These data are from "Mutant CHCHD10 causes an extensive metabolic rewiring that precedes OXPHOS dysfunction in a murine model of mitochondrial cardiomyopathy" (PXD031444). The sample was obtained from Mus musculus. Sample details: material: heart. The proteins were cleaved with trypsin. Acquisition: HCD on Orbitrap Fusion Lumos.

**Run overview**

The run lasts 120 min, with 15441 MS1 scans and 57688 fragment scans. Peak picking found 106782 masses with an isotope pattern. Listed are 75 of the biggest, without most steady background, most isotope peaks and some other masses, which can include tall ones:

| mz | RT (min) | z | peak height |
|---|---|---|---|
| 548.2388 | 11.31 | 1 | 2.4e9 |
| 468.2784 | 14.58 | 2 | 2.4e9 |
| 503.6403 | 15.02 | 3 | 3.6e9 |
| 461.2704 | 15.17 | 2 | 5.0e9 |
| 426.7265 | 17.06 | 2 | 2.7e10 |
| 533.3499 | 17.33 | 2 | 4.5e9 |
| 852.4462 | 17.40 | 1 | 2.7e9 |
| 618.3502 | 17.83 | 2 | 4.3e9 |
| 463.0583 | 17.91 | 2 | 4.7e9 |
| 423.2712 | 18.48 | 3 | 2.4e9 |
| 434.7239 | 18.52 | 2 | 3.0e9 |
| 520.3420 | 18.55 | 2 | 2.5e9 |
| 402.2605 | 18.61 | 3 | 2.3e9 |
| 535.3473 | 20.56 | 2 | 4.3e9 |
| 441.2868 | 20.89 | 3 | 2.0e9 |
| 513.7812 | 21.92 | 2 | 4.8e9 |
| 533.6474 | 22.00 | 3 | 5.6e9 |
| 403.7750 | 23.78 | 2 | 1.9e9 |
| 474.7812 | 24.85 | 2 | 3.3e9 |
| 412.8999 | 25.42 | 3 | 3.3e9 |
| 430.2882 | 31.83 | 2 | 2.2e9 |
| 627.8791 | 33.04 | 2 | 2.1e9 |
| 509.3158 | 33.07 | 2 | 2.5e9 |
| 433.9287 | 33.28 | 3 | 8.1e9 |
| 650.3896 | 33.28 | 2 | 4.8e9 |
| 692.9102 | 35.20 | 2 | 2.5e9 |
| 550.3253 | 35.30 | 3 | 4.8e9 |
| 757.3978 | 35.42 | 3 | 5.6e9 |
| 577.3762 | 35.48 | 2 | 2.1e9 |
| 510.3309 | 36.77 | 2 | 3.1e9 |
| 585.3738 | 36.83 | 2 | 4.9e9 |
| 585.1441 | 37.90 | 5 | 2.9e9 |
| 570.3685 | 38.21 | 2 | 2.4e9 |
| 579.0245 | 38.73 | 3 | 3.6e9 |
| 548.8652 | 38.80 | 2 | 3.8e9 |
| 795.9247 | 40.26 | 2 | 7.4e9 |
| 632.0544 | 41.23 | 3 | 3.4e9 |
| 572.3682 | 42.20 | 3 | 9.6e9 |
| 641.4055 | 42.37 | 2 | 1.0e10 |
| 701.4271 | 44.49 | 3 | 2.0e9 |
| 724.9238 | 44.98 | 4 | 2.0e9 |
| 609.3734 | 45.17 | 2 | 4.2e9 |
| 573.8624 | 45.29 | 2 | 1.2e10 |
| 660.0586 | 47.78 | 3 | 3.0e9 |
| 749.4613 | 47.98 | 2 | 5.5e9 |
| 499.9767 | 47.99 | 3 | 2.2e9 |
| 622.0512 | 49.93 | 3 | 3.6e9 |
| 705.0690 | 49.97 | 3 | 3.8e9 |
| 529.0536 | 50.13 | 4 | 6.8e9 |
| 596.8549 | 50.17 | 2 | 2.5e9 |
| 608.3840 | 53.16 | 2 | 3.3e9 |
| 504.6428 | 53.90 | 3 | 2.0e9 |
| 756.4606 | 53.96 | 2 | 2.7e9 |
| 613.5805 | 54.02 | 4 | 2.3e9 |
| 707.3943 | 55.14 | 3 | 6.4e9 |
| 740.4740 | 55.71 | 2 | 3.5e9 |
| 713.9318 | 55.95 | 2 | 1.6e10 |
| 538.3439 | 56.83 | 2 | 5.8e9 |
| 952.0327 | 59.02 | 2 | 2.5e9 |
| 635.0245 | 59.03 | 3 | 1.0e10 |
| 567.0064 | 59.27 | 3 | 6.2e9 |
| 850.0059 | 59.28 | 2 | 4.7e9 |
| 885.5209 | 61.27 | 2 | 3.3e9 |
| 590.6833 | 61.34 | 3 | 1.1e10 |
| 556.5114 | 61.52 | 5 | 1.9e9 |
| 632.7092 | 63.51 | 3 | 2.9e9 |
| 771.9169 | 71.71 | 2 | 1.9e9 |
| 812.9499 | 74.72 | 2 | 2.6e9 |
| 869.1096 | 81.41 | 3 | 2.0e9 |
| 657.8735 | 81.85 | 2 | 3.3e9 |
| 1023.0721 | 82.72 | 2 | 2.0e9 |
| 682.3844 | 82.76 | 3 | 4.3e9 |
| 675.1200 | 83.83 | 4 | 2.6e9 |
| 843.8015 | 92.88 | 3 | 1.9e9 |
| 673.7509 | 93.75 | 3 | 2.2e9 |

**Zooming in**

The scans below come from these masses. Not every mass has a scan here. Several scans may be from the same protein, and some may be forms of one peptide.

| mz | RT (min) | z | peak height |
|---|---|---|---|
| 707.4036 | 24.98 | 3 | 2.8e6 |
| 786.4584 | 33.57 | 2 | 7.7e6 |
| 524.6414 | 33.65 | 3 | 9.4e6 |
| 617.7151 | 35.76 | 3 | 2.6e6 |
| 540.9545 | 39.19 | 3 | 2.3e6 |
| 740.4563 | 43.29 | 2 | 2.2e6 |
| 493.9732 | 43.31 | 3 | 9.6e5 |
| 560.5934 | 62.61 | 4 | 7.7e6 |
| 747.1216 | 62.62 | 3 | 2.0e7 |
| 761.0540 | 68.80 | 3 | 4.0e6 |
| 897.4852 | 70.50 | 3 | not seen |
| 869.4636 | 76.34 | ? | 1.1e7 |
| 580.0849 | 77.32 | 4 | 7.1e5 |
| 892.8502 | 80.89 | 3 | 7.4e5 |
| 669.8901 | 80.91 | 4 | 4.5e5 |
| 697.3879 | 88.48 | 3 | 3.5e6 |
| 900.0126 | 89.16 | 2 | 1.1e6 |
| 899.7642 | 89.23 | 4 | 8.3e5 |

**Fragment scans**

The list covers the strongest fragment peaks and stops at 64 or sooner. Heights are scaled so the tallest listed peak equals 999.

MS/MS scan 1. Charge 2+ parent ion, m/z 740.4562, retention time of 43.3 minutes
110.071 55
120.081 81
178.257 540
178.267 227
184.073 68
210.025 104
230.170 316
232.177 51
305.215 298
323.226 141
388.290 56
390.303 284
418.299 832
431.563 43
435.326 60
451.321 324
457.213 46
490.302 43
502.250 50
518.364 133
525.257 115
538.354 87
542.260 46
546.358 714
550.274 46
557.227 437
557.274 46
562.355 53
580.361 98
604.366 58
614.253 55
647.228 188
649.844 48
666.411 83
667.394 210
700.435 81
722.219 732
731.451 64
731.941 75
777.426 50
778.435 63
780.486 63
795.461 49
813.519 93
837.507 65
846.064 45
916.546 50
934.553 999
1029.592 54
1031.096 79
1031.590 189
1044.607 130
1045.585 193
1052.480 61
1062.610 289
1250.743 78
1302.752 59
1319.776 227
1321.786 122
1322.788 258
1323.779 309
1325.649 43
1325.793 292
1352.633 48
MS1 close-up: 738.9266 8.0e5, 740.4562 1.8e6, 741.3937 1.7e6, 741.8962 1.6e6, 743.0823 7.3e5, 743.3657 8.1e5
Potential peptides:
#1 (+304.21)-LQPGLSEK(+304.21): 0.99
Source protein: 5'(3')-deoxyribonucleotidase, mitochondrial (Nt5m, Q8VCE6)
Assignments: 451.321 y1, 580.361 y2, 667.394 y3, 780.486 y4, 837.507 y5, 934.553 y6, 1062.610 y7, 418.299 b1, 546.358 b2, 700.435 b4, 813.519 b5, 1029.592 b7, 562.355 y2-H2O, 916.546 y6-H2O, 1044.607 y7-H2O, 1045.585 y7-NH3, 390.303 a1, 518.364 a2, 731.451 parent-H2O^2, 731.941 parent-NH3^2, 305.215 whole tag

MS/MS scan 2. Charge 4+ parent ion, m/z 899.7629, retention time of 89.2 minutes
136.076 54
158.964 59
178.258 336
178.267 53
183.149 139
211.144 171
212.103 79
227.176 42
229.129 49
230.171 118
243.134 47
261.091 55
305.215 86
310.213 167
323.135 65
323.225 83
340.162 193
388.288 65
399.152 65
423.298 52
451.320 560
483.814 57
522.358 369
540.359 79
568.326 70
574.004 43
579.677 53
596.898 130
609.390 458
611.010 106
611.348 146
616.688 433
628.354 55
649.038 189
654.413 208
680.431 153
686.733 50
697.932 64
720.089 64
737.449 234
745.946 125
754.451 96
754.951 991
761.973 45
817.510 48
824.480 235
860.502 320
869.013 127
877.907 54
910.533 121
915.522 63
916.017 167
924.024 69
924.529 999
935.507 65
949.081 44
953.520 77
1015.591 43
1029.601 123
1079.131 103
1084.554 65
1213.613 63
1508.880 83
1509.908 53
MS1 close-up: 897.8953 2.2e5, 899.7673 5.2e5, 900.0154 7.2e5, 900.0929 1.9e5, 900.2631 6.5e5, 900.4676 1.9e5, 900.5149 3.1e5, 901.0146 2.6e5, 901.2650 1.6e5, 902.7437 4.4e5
Potential peptides:
#1 (+304.21)-TK(+304.21)QLIDSNPNQPLVILEMESGASAK(+304.21): 0.99
Source protein: Alanine--tRNA ligase, cytoplasmic (Aars1, Q8BGQ7)
Assignments: 451.320 y1, 522.358 y2, 609.390 y3, 680.431 y4, 737.449 y5, 824.480 y6, 953.520 y7, 1084.554 y8, 1213.613 y9, 483.814 b3^2, 540.359 b4^2, 596.898 b5^2, 654.413 b6^2, 697.932 b7^2, 1508.880 b8, 754.951 b8^2, 860.502 b10^2, 924.529 b11^2, 1029.601 b13^2, 1079.131 b14^2, 935.507 y7-H2O, 745.946 b8-H2O^2, 915.522 b11-H2O^2, 916.017 b11-NH3^2, 183.149 internal PL-CO, 211.144 internal PL, 212.103 internal NP, 227.176 internal LI, 243.134 internal LE, 261.091 internal EM, 310.213 internal PLV, 340.162 internal PNQ, 423.298 internal PLVI, 305.215 whole tag

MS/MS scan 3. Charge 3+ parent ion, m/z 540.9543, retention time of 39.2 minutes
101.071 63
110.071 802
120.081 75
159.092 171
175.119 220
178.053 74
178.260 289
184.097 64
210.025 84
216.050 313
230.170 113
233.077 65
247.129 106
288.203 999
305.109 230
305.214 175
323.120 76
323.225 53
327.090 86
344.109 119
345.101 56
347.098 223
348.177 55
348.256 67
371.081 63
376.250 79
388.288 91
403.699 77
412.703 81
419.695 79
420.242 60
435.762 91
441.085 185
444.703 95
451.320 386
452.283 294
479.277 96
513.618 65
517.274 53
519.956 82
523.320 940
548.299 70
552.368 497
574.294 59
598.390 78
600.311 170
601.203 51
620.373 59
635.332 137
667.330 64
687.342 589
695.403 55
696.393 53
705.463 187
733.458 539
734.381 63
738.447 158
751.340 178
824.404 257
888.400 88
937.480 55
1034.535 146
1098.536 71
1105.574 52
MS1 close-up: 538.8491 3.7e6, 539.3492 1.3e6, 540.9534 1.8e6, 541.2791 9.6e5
Potential peptides:
#1 (+304.21)-FAPLHSM(+15.99)NDLR: 0.99
Source protein: Ubiquinone biosynthesis O-methyltransferase, mitochondrial (Coq3, Q8BMS4)
Assignments: 175.119 y1, 288.203 y2, 517.274 y4, 751.340 y6, 888.400 y7, 444.703 y7^2, 1098.536 y9, 452.283 b1, 523.320 b2, 620.373 b3, 733.458 b4, 435.762 b5^2, 479.277 b6^2, 667.330 b9^2, 600.311 y5-CH4SO, 687.342 y6-CH4SO, 824.404 y7-CH4SO, 412.703 y7-CH4SO^2, 937.480 y8-CH4SO, 1034.535 y9-CH4SO, 1105.574 y10-CH4SO, 705.463 a4, 110.071 imm H, 120.081 imm F, 305.214 whole tag

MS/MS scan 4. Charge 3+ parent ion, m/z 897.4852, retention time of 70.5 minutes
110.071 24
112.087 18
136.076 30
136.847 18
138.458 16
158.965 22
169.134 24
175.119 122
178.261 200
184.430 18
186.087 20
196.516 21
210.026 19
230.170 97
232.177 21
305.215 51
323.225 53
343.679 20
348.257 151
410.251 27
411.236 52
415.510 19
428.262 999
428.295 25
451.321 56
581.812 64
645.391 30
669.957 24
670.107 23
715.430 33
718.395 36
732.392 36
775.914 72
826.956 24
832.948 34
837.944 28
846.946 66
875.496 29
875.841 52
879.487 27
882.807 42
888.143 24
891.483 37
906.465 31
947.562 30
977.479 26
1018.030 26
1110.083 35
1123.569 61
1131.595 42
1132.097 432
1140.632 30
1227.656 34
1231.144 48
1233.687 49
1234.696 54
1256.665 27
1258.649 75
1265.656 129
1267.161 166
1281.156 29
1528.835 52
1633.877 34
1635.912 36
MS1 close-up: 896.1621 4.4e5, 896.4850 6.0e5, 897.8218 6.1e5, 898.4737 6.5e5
Potential peptides:
#1 (+304.21)-K(+304.21)AC(+57.02)GDSTLTQITAGLDPVGR and a sodium ion in place of a proton (+21.982 Da), position not fixed by the fragments: 0.40
Source protein: Guanine nucleotide-binding protein G(I)/G(S)/G(T) subunit beta-2 (Gnb2, P62880), if the peptide is right
Assignments: 175.119 y1, 428.262 y4, 1528.835 y15, 581.812 b5^2, 732.392 b8^2, 846.946 b10^2, 1132.097 b16^2, 410.251 y4-H2O, 411.236 y4-NH3, 837.944 b10-H2O^2, 891.483 parent-H2O^3, 112.087 imm R-NH3, 305.215 whole tag

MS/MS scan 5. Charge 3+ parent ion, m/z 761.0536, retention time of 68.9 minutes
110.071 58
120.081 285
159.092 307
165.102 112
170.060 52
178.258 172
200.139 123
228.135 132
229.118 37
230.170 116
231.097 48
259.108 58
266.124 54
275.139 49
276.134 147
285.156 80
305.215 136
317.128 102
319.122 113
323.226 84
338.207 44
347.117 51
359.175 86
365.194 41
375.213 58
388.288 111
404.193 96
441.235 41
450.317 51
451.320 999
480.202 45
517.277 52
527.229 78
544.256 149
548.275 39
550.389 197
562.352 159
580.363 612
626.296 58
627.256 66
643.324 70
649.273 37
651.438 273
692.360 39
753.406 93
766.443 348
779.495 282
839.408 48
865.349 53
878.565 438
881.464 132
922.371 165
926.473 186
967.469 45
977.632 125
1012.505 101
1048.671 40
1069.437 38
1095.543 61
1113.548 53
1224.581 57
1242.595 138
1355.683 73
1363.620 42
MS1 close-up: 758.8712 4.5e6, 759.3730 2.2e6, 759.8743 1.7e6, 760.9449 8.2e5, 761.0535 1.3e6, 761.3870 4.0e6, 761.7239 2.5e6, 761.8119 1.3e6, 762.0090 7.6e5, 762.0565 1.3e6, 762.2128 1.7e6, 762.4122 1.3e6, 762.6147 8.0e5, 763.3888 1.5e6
Potential peptides:
#1 FQQLVHQMTELC(+57.02)WEK(+304.21): 0.99
Source protein: Mitochondrial import inner membrane translocase subunit Tim8 A (Timm8a1, Q9WVA2)
Assignments: 451.320 y1, 580.363 y2, 766.443 y3, 926.473 y4, 276.134 b2, 404.193 b3, 517.277 b4, 753.406 b6, 881.464 b7, 441.235 b7^2, 1012.505 b8, 1113.548 b9, 1242.595 b10, 1355.683 b11, 562.352 y2-H2O, 375.213 y3-NH3^2, 259.108 b2-NH3, 1095.543 b9-H2O, 548.275 b9-H2O^2, 1224.581 b10-H2O, 231.097 internal TE, 266.124 internal HQ, 319.122 internal C(+57.02)W-CO, 347.117 internal C(+57.02)W, 365.194 internal VHQ, 110.071 imm H, 120.081 imm F, 159.092 imm W, 305.215 whole tag

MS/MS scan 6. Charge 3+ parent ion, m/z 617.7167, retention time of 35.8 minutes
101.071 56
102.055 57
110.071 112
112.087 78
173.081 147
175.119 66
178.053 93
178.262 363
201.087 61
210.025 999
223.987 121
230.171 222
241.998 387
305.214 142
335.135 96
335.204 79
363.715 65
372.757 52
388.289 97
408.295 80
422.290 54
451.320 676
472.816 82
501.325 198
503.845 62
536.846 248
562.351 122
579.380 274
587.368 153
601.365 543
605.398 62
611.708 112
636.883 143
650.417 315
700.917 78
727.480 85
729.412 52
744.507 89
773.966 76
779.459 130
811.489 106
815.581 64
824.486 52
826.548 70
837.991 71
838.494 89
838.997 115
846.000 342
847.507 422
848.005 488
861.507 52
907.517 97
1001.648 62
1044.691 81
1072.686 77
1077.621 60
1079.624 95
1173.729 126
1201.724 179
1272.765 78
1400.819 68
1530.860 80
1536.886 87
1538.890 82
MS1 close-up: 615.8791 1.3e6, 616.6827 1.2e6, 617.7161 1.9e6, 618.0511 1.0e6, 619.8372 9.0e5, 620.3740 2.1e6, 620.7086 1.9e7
Potential peptides:
#1 (+304.21)-RIVAVTGAEAQK(+304.21): 0.99
Source protein: Alanine--tRNA ligase, cytoplasmic (Aars1, Q8BGQ7)
Assignments: 451.320 y1, 579.380 y2, 650.417 y3, 779.459 y4, 907.517 y6, 744.507 b4, 372.757 b4^2, 422.290 b5^2, 472.816 b6^2, 1001.648 b7, 501.325 b7^2, 1072.686 b8, 536.846 b8^2, 1201.724 b9, 601.365 b9^2, 1272.765 b10, 636.883 b10^2, 1400.819 b11, 700.917 b11^2, 562.351 y2-NH3, 727.480 b4-NH3, 826.548 b5-NH3, 1044.691 a8, 1173.729 a9, 611.708 parent-H2O^3, 101.071 imm Q, 102.055 imm E, 112.087 imm R-NH3, 305.214 whole tag

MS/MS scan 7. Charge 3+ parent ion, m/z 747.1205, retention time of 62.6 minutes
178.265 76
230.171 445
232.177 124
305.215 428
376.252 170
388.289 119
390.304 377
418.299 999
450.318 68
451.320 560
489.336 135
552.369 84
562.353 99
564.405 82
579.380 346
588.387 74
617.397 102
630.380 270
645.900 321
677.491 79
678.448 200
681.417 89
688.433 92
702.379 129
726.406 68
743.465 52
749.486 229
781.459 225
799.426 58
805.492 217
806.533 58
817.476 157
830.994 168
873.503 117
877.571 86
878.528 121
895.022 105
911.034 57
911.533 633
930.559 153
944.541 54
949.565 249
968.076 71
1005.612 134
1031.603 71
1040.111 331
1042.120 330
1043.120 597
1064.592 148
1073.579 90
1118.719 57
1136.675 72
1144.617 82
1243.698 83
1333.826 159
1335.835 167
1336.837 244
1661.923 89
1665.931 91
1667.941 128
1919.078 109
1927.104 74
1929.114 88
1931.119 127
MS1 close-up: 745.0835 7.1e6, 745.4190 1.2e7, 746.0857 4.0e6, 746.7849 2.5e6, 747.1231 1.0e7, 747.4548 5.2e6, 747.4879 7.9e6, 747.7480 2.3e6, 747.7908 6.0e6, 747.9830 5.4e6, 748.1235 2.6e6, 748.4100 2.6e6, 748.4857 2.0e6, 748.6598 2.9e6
Potential peptides:
#1 (+304.21)-LPDLK(+304.21)DAEAVQK(+304.21): 0.99
Source protein: Mitochondrial import receptor subunit TOM20 homolog (Tomm20, Q9DCC8)
Assignments: 451.320 y1, 579.380 y2, 678.448 y3, 749.486 y4, 878.528 y5, 949.565 y6, 1064.592 y7, 805.492 y9^2, 911.533 y11^2, 418.299 b1, 630.380 b3, 743.465 b4, 588.387 b5^2, 645.900 b6^2, 681.417 b7^2, 781.459 b9^2, 830.994 b10^2, 895.022 b11^2, 562.353 y2-NH3, 390.304 a1, 873.503 internal PDLK(+304.21)D, 944.541 internal PDLK(+304.21)DA, 305.215 whole tag
Further peaks fit a co-eluting peptide: (+304.21)-AIQAELLK(+304.21), 2+, precursor 747.48. Ions: 489.336 b2, 564.405 y2, 617.397 b3, 677.491 y3, 688.433 b4, 806.533 y4, 817.476 b5, 877.571 y5, 930.559 b6, 1118.719 y7

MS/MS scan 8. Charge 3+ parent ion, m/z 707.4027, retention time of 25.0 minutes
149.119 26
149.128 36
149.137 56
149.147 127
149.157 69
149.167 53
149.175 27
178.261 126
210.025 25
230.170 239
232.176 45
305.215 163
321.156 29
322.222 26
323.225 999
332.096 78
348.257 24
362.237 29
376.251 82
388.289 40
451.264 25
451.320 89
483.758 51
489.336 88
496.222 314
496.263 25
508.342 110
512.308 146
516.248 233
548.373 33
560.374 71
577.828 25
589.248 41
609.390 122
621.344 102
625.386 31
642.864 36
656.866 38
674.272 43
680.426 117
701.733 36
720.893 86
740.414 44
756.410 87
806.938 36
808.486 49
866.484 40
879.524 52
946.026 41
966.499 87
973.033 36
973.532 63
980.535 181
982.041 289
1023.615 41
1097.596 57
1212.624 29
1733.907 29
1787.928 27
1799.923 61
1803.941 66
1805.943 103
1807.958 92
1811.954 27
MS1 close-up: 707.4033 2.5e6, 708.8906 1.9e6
Potential peptides:
#1 (+304.21)-GGGK(+304.21)DMSAQATGK(+304.21): 0.99
Source protein: Alanine--tRNA ligase, cytoplasmic (Aars1, Q8BGQ7)
Assignments: 451.320 y1, 508.342 y2, 609.390 y3, 680.426 y4, 808.486 y5, 879.524 y6, 1097.596 y8, 1212.624 y9, 362.237 b1, 1023.615 b5, 512.308 b5^2, 577.828 b6^2, 621.344 b7^2, 656.866 b8^2, 720.893 b9^2, 756.410 b10^2, 806.938 b11^2, 701.733 parent-NH3^3, 305.215 whole tag

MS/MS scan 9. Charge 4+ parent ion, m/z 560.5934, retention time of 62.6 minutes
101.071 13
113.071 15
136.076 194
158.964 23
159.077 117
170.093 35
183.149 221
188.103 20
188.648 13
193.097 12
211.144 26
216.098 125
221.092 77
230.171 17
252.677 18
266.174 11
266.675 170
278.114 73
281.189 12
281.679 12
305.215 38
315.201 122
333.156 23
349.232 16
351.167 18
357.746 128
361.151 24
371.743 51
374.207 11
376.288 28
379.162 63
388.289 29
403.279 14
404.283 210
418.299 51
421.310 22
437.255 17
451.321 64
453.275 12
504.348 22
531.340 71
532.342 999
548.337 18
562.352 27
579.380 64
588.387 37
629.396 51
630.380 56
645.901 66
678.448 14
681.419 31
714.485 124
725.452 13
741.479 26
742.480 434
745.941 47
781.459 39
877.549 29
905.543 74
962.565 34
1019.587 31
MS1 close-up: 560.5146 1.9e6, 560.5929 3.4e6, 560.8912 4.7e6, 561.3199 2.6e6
The same neutral mass as scan 7, at another charge and at about the same time. Shared peaks include that scan's b3, b5^2, b6^2, b7^2, b9^2, y1, y2 and y3.
Potential peptides:
#1 (+304.21)-LPDLK(+304.21)DAEAVQK(+304.21): 0.90
Source protein: Mitochondrial import receptor subunit TOM20 homolog (Tomm20, Q9DCC8)
Assignments: 451.321 y1, 579.380 y2, 678.448 y3, 418.299 b1, 630.380 b3, 588.387 b5^2, 645.901 b6^2, 681.419 b7^2, 745.941 b8^2, 781.459 b9^2, 562.352 y2-NH3, 281.679 y2-NH3^2, 725.452 b4-H2O, 101.071 imm Q, 305.215 whole tag

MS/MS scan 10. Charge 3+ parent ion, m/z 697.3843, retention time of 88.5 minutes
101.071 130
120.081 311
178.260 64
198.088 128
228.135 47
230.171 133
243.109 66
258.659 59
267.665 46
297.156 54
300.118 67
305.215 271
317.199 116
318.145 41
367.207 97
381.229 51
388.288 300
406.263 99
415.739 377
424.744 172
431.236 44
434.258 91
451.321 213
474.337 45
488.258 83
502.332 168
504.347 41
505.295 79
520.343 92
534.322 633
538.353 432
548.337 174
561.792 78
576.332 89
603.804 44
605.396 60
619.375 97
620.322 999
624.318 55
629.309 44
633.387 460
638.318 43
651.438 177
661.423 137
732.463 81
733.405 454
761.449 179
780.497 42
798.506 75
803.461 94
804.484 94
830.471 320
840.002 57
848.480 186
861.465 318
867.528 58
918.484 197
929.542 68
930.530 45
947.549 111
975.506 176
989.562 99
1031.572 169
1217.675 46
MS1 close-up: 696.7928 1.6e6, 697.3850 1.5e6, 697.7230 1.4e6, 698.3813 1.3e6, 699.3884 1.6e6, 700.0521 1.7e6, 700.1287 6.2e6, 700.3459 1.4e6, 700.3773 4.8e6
Potential peptides:
#1 (+304.21)-AGTVQSTNDSSSLSK(+304.21): 0.90
Source protein: tRNA wybutosine-synthesizing protein 4 (Lcmt2, Q8BYR1)
Assignments: 451.321 y1, 538.353 y2, 651.438 y3, 534.322 b3, 633.387 b4, 761.449 b5, 848.480 b6, 520.343 y2-H2O, 830.471 b6-H2O, 605.396 a4, 101.071 imm Q, 305.215 whole tag

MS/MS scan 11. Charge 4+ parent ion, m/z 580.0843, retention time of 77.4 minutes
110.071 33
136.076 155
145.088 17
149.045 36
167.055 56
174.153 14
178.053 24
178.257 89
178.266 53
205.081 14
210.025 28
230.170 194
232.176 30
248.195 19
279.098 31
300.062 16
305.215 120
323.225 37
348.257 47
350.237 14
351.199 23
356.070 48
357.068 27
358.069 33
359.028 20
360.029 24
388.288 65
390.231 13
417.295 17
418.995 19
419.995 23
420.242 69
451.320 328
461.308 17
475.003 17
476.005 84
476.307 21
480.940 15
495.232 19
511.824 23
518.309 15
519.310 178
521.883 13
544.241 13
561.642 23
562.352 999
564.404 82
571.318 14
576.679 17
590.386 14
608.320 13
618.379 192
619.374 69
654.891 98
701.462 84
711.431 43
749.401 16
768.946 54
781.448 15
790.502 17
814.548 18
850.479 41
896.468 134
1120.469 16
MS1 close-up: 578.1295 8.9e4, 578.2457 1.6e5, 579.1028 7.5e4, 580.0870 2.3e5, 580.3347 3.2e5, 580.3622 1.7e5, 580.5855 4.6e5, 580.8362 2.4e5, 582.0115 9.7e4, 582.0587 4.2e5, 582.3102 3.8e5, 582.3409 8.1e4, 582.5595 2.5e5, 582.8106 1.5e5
Potential peptides:
#1 (+304.21)-DVVYDIASQAHLHLK(+304.21): 0.99
Source protein: NADH dehydrogenase (ubiquinone) complex I, assembly factor 6 (Ndufaf6, A2AIL4)
Assignments: 451.320 y1, 564.404 y2, 701.462 y3, 814.548 y4, 476.307 y5^2, 511.824 y6^2, 619.374 y8^2, 654.891 y9^2, 711.431 y10^2, 768.946 y11^2, 850.479 y12^2, 420.242 b1, 519.310 b2, 618.379 b3, 781.448 b4, 896.468 b5, 590.386 a3, 279.098 internal YD, 110.071 imm H, 136.076 imm Y, 305.215 whole tag

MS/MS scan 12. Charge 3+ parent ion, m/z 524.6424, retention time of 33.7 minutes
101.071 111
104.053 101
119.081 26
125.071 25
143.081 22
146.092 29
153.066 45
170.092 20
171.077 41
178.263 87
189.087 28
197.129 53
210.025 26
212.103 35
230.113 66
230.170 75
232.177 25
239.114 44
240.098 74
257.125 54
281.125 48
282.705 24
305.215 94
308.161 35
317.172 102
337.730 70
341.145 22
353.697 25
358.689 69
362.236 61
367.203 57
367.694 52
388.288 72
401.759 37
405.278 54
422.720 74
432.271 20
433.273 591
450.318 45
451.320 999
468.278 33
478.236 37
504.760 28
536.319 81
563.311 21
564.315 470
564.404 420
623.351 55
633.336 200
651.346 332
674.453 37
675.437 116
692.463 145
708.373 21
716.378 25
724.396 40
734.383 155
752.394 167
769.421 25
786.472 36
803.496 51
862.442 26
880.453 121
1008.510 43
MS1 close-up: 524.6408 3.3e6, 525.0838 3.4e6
Potential peptides:
#1 (+304.21)-GAMSTQQIK(+304.21): 0.99
Source protein: Alanine--tRNA ligase, cytoplasmic (Aars1, Q8BGQ7)
Assignments: 451.320 y1, 564.404 y2, 282.705 y2^2, 692.463 y3, 362.236 b1, 433.273 b2, 564.315 b3, 651.346 b4, 752.394 b5, 880.453 b6, 1008.510 b7, 674.453 y3-H2O, 675.437 y3-NH3, 803.496 y4-NH3, 633.336 b4-H2O, 734.383 b5-H2O, 862.442 b6-H2O, 405.278 a2, 536.319 a3, 623.351 a4, 724.396 a5, 171.077 internal ST-H2O, 189.087 internal ST, 212.103 internal TQ-H2O, 230.113 internal TQ, 257.125 internal QQ, 101.071 imm Q, 104.053 imm M, 305.215 whole tag

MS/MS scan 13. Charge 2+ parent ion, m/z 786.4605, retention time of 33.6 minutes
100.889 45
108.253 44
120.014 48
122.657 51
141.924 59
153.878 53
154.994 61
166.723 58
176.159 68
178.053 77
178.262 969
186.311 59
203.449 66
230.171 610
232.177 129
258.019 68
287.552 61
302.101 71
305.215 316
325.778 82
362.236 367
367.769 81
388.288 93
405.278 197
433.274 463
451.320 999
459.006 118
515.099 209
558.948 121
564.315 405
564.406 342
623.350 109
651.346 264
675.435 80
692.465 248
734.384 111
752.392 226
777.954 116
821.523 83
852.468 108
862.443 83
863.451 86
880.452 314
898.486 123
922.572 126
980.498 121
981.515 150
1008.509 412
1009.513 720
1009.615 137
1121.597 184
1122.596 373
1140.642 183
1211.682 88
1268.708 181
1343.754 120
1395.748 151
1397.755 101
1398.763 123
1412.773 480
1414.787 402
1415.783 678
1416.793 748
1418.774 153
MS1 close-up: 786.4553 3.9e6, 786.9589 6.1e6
The same neutral mass as scan 12, at another charge and at about the same time. Shared peaks include that scan's b3, b4, b5, b6, b7, y1, y2 and y3.
Potential peptides:
#1 (+304.21)-GAMSTQQIK(+304.21): 0.99
Source protein: Alanine--tRNA ligase, cytoplasmic (Aars1, Q8BGQ7)
Assignments: 451.320 y1, 564.406 y2, 692.465 y3, 362.236 b1, 433.274 b2, 564.315 b3, 651.346 b4, 752.392 b5, 880.452 b6, 1008.509 b7, 1121.597 b8, 675.435 y3-NH3, 734.384 b5-H2O, 862.443 b6-H2O, 405.278 a2, 623.350 a4, 305.215 whole tag, 863.451 b6-H2O+i

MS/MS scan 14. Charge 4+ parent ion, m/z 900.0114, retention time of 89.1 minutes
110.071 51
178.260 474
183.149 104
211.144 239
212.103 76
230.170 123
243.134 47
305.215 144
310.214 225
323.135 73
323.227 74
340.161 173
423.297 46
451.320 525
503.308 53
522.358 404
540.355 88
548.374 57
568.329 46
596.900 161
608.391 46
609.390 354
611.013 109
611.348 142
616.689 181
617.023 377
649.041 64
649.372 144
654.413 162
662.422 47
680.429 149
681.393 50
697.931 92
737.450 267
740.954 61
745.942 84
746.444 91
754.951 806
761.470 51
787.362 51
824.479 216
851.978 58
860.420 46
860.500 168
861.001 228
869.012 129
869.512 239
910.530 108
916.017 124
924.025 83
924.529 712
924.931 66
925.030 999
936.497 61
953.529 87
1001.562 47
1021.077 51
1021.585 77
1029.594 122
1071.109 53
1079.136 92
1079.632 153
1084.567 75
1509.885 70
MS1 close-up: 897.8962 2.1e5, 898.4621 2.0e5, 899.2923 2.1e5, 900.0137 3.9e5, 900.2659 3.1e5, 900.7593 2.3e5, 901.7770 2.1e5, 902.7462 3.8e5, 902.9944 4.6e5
Potential peptides:
#1 (+304.21)-TK(+304.21)QLIDSNPNQPLVILEMESGASAK(+304.21) as its M+1 isotope: 0.99
Source protein: Alanine--tRNA ligase, cytoplasmic (Aars1, Q8BGQ7)
Assignments: 451.320 y1, 522.358 y2, 609.390 y3, 680.429 y4, 737.450 y5, 824.479 y6, 953.529 y7, 1084.567 y8, 540.355 b4^2, 596.900 b5^2, 654.413 b6^2, 697.931 b7^2, 754.951 b8^2, 860.500 b10^2, 924.529 b11^2, 1029.594 b13^2, 1079.136 b14^2, 662.422 y4-H2O, 936.497 y7-NH3, 745.942 b8-H2O^2, 746.444 b8-NH3^2, 851.978 b10-NH3^2, 916.017 b11-NH3^2, 1021.077 b13-NH3^2, 183.149 internal PL-CO, 211.144 internal PL, 212.103 internal NP, 243.134 internal LE, 310.214 internal PLV, 340.161 internal PNQ, 423.297 internal PLVI, 649.372 internal PNQPLV, 305.215 whole tag, 861.001 b10^2+i, 925.030 b11^2+i, 1021.585 b13-NH3^2+i, 1079.632 b14^2+i

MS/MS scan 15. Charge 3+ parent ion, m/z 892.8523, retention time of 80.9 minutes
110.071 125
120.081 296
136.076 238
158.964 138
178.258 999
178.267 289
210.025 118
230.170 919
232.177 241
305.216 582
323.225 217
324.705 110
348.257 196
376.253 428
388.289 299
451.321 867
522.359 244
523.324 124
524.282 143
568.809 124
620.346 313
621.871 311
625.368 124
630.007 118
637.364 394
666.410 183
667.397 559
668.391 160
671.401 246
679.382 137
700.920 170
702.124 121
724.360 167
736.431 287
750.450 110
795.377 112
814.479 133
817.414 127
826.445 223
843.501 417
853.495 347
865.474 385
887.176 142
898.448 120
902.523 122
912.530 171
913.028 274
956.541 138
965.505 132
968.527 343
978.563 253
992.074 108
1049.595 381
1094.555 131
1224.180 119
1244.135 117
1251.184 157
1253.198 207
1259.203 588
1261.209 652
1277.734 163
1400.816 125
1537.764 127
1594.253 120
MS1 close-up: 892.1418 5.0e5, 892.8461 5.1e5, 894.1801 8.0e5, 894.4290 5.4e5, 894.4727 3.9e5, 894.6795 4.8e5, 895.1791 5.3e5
Potential peptides:
#1 (+304.21)-AFNVELAQVK(+304.21)DSVSEK(+304.21): 0.99
Source protein: NADH dehydrogenase (ubiquinone) complex I, assembly factor 6 (Ndufaf6, A2AIL4)
Assignments: 451.321 y1, 667.397 y3, 853.495 y5, 968.527 y6, 1400.816 y7, 700.920 y7^2, 750.450 y8^2, 814.479 y9^2, 376.253 b1, 523.324 b2, 637.364 b3, 736.431 b4, 865.474 b5, 978.563 b6, 1049.595 b7, 912.530 b11^2, 348.257 a1, 887.176 parent-NH3^3, 120.081 imm F, 305.216 whole tag, 913.028 b11^2+i

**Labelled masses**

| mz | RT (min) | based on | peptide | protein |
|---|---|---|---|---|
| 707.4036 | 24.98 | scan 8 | (+304.21)-GGGK(+304.21)DMSAQATGK(+304.21) | Aars1 |
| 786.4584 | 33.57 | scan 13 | (+304.21)-GAMSTQQIK(+304.21) | Aars1 |
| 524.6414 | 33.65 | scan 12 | (+304.21)-GAMSTQQIK(+304.21) | Aars1 |
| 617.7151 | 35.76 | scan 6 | (+304.21)-RIVAVTGAEAQK(+304.21) | Aars1 |
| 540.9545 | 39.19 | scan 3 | (+304.21)-FAPLHSM(+15.99)NDLR | Coq3 |
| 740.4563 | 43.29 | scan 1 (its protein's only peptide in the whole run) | (+304.21)-LQPGLSEK(+304.21) | Nt5m (rests on one peptide) |
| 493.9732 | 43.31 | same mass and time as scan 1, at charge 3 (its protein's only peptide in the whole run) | (+304.21)-LQPGLSEK(+304.21) | Nt5m (rests on one peptide) |
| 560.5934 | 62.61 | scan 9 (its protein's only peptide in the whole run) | (+304.21)-LPDLK(+304.21)DAEAVQK(+304.21) | Tomm20 (rests on one peptide) |
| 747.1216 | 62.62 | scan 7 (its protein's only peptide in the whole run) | (+304.21)-LPDLK(+304.21)DAEAVQK(+304.21) | Tomm20 (rests on one peptide) |
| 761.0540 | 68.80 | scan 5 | FQQLVHQMTELC(+57.02)WEK(+304.21) | Timm8a1 |
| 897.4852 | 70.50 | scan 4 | (+304.21)-K(+304.21)AC(+57.02)GDSTLTQITAGLDPVGR + a sodium ion in place of a proton (+21.982 Da) (site open) (only a guess) | Gnb2, if the peptide is right |
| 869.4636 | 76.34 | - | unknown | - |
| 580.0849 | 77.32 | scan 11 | (+304.21)-DVVYDIASQAHLHLK(+304.21) | Ndufaf6 |
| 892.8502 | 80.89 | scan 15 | (+304.21)-AFNVELAQVK(+304.21)DSVSEK(+304.21) | Ndufaf6 |
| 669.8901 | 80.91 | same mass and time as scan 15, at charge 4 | (+304.21)-AFNVELAQVK(+304.21)DSVSEK(+304.21) | Ndufaf6 |
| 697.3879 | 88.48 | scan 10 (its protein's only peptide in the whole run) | (+304.21)-AGTVQSTNDSSSLSK(+304.21) | Lcmt2 (rests on one peptide) |
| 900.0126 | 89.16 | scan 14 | (+304.21)-TK(+304.21)QLIDSNPNQPLVILEMESGASAK(+304.21) as its M+1 isotope | Aars1 |
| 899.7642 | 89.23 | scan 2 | (+304.21)-TK(+304.21)QLIDSNPNQPLVILEMESGASAK(+304.21) | Aars1 |

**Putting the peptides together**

- Scans 2, 6, 8, 12, 13 and 14: 4 peptides of Alanine--tRNA ligase, cytoplasmic (Aars1, Q8BGQ7). These scans cover residues 642-650, 751-762, 845-869 and 931-943 of its 968 residues.
- Scans 11 and 15: 2 peptides of NADH dehydrogenase (ubiquinone) complex I, assembly factor 6 (Ndufaf6, A2AIL4). These scans cover residues 92-107 and 257-271 of its 333 residues.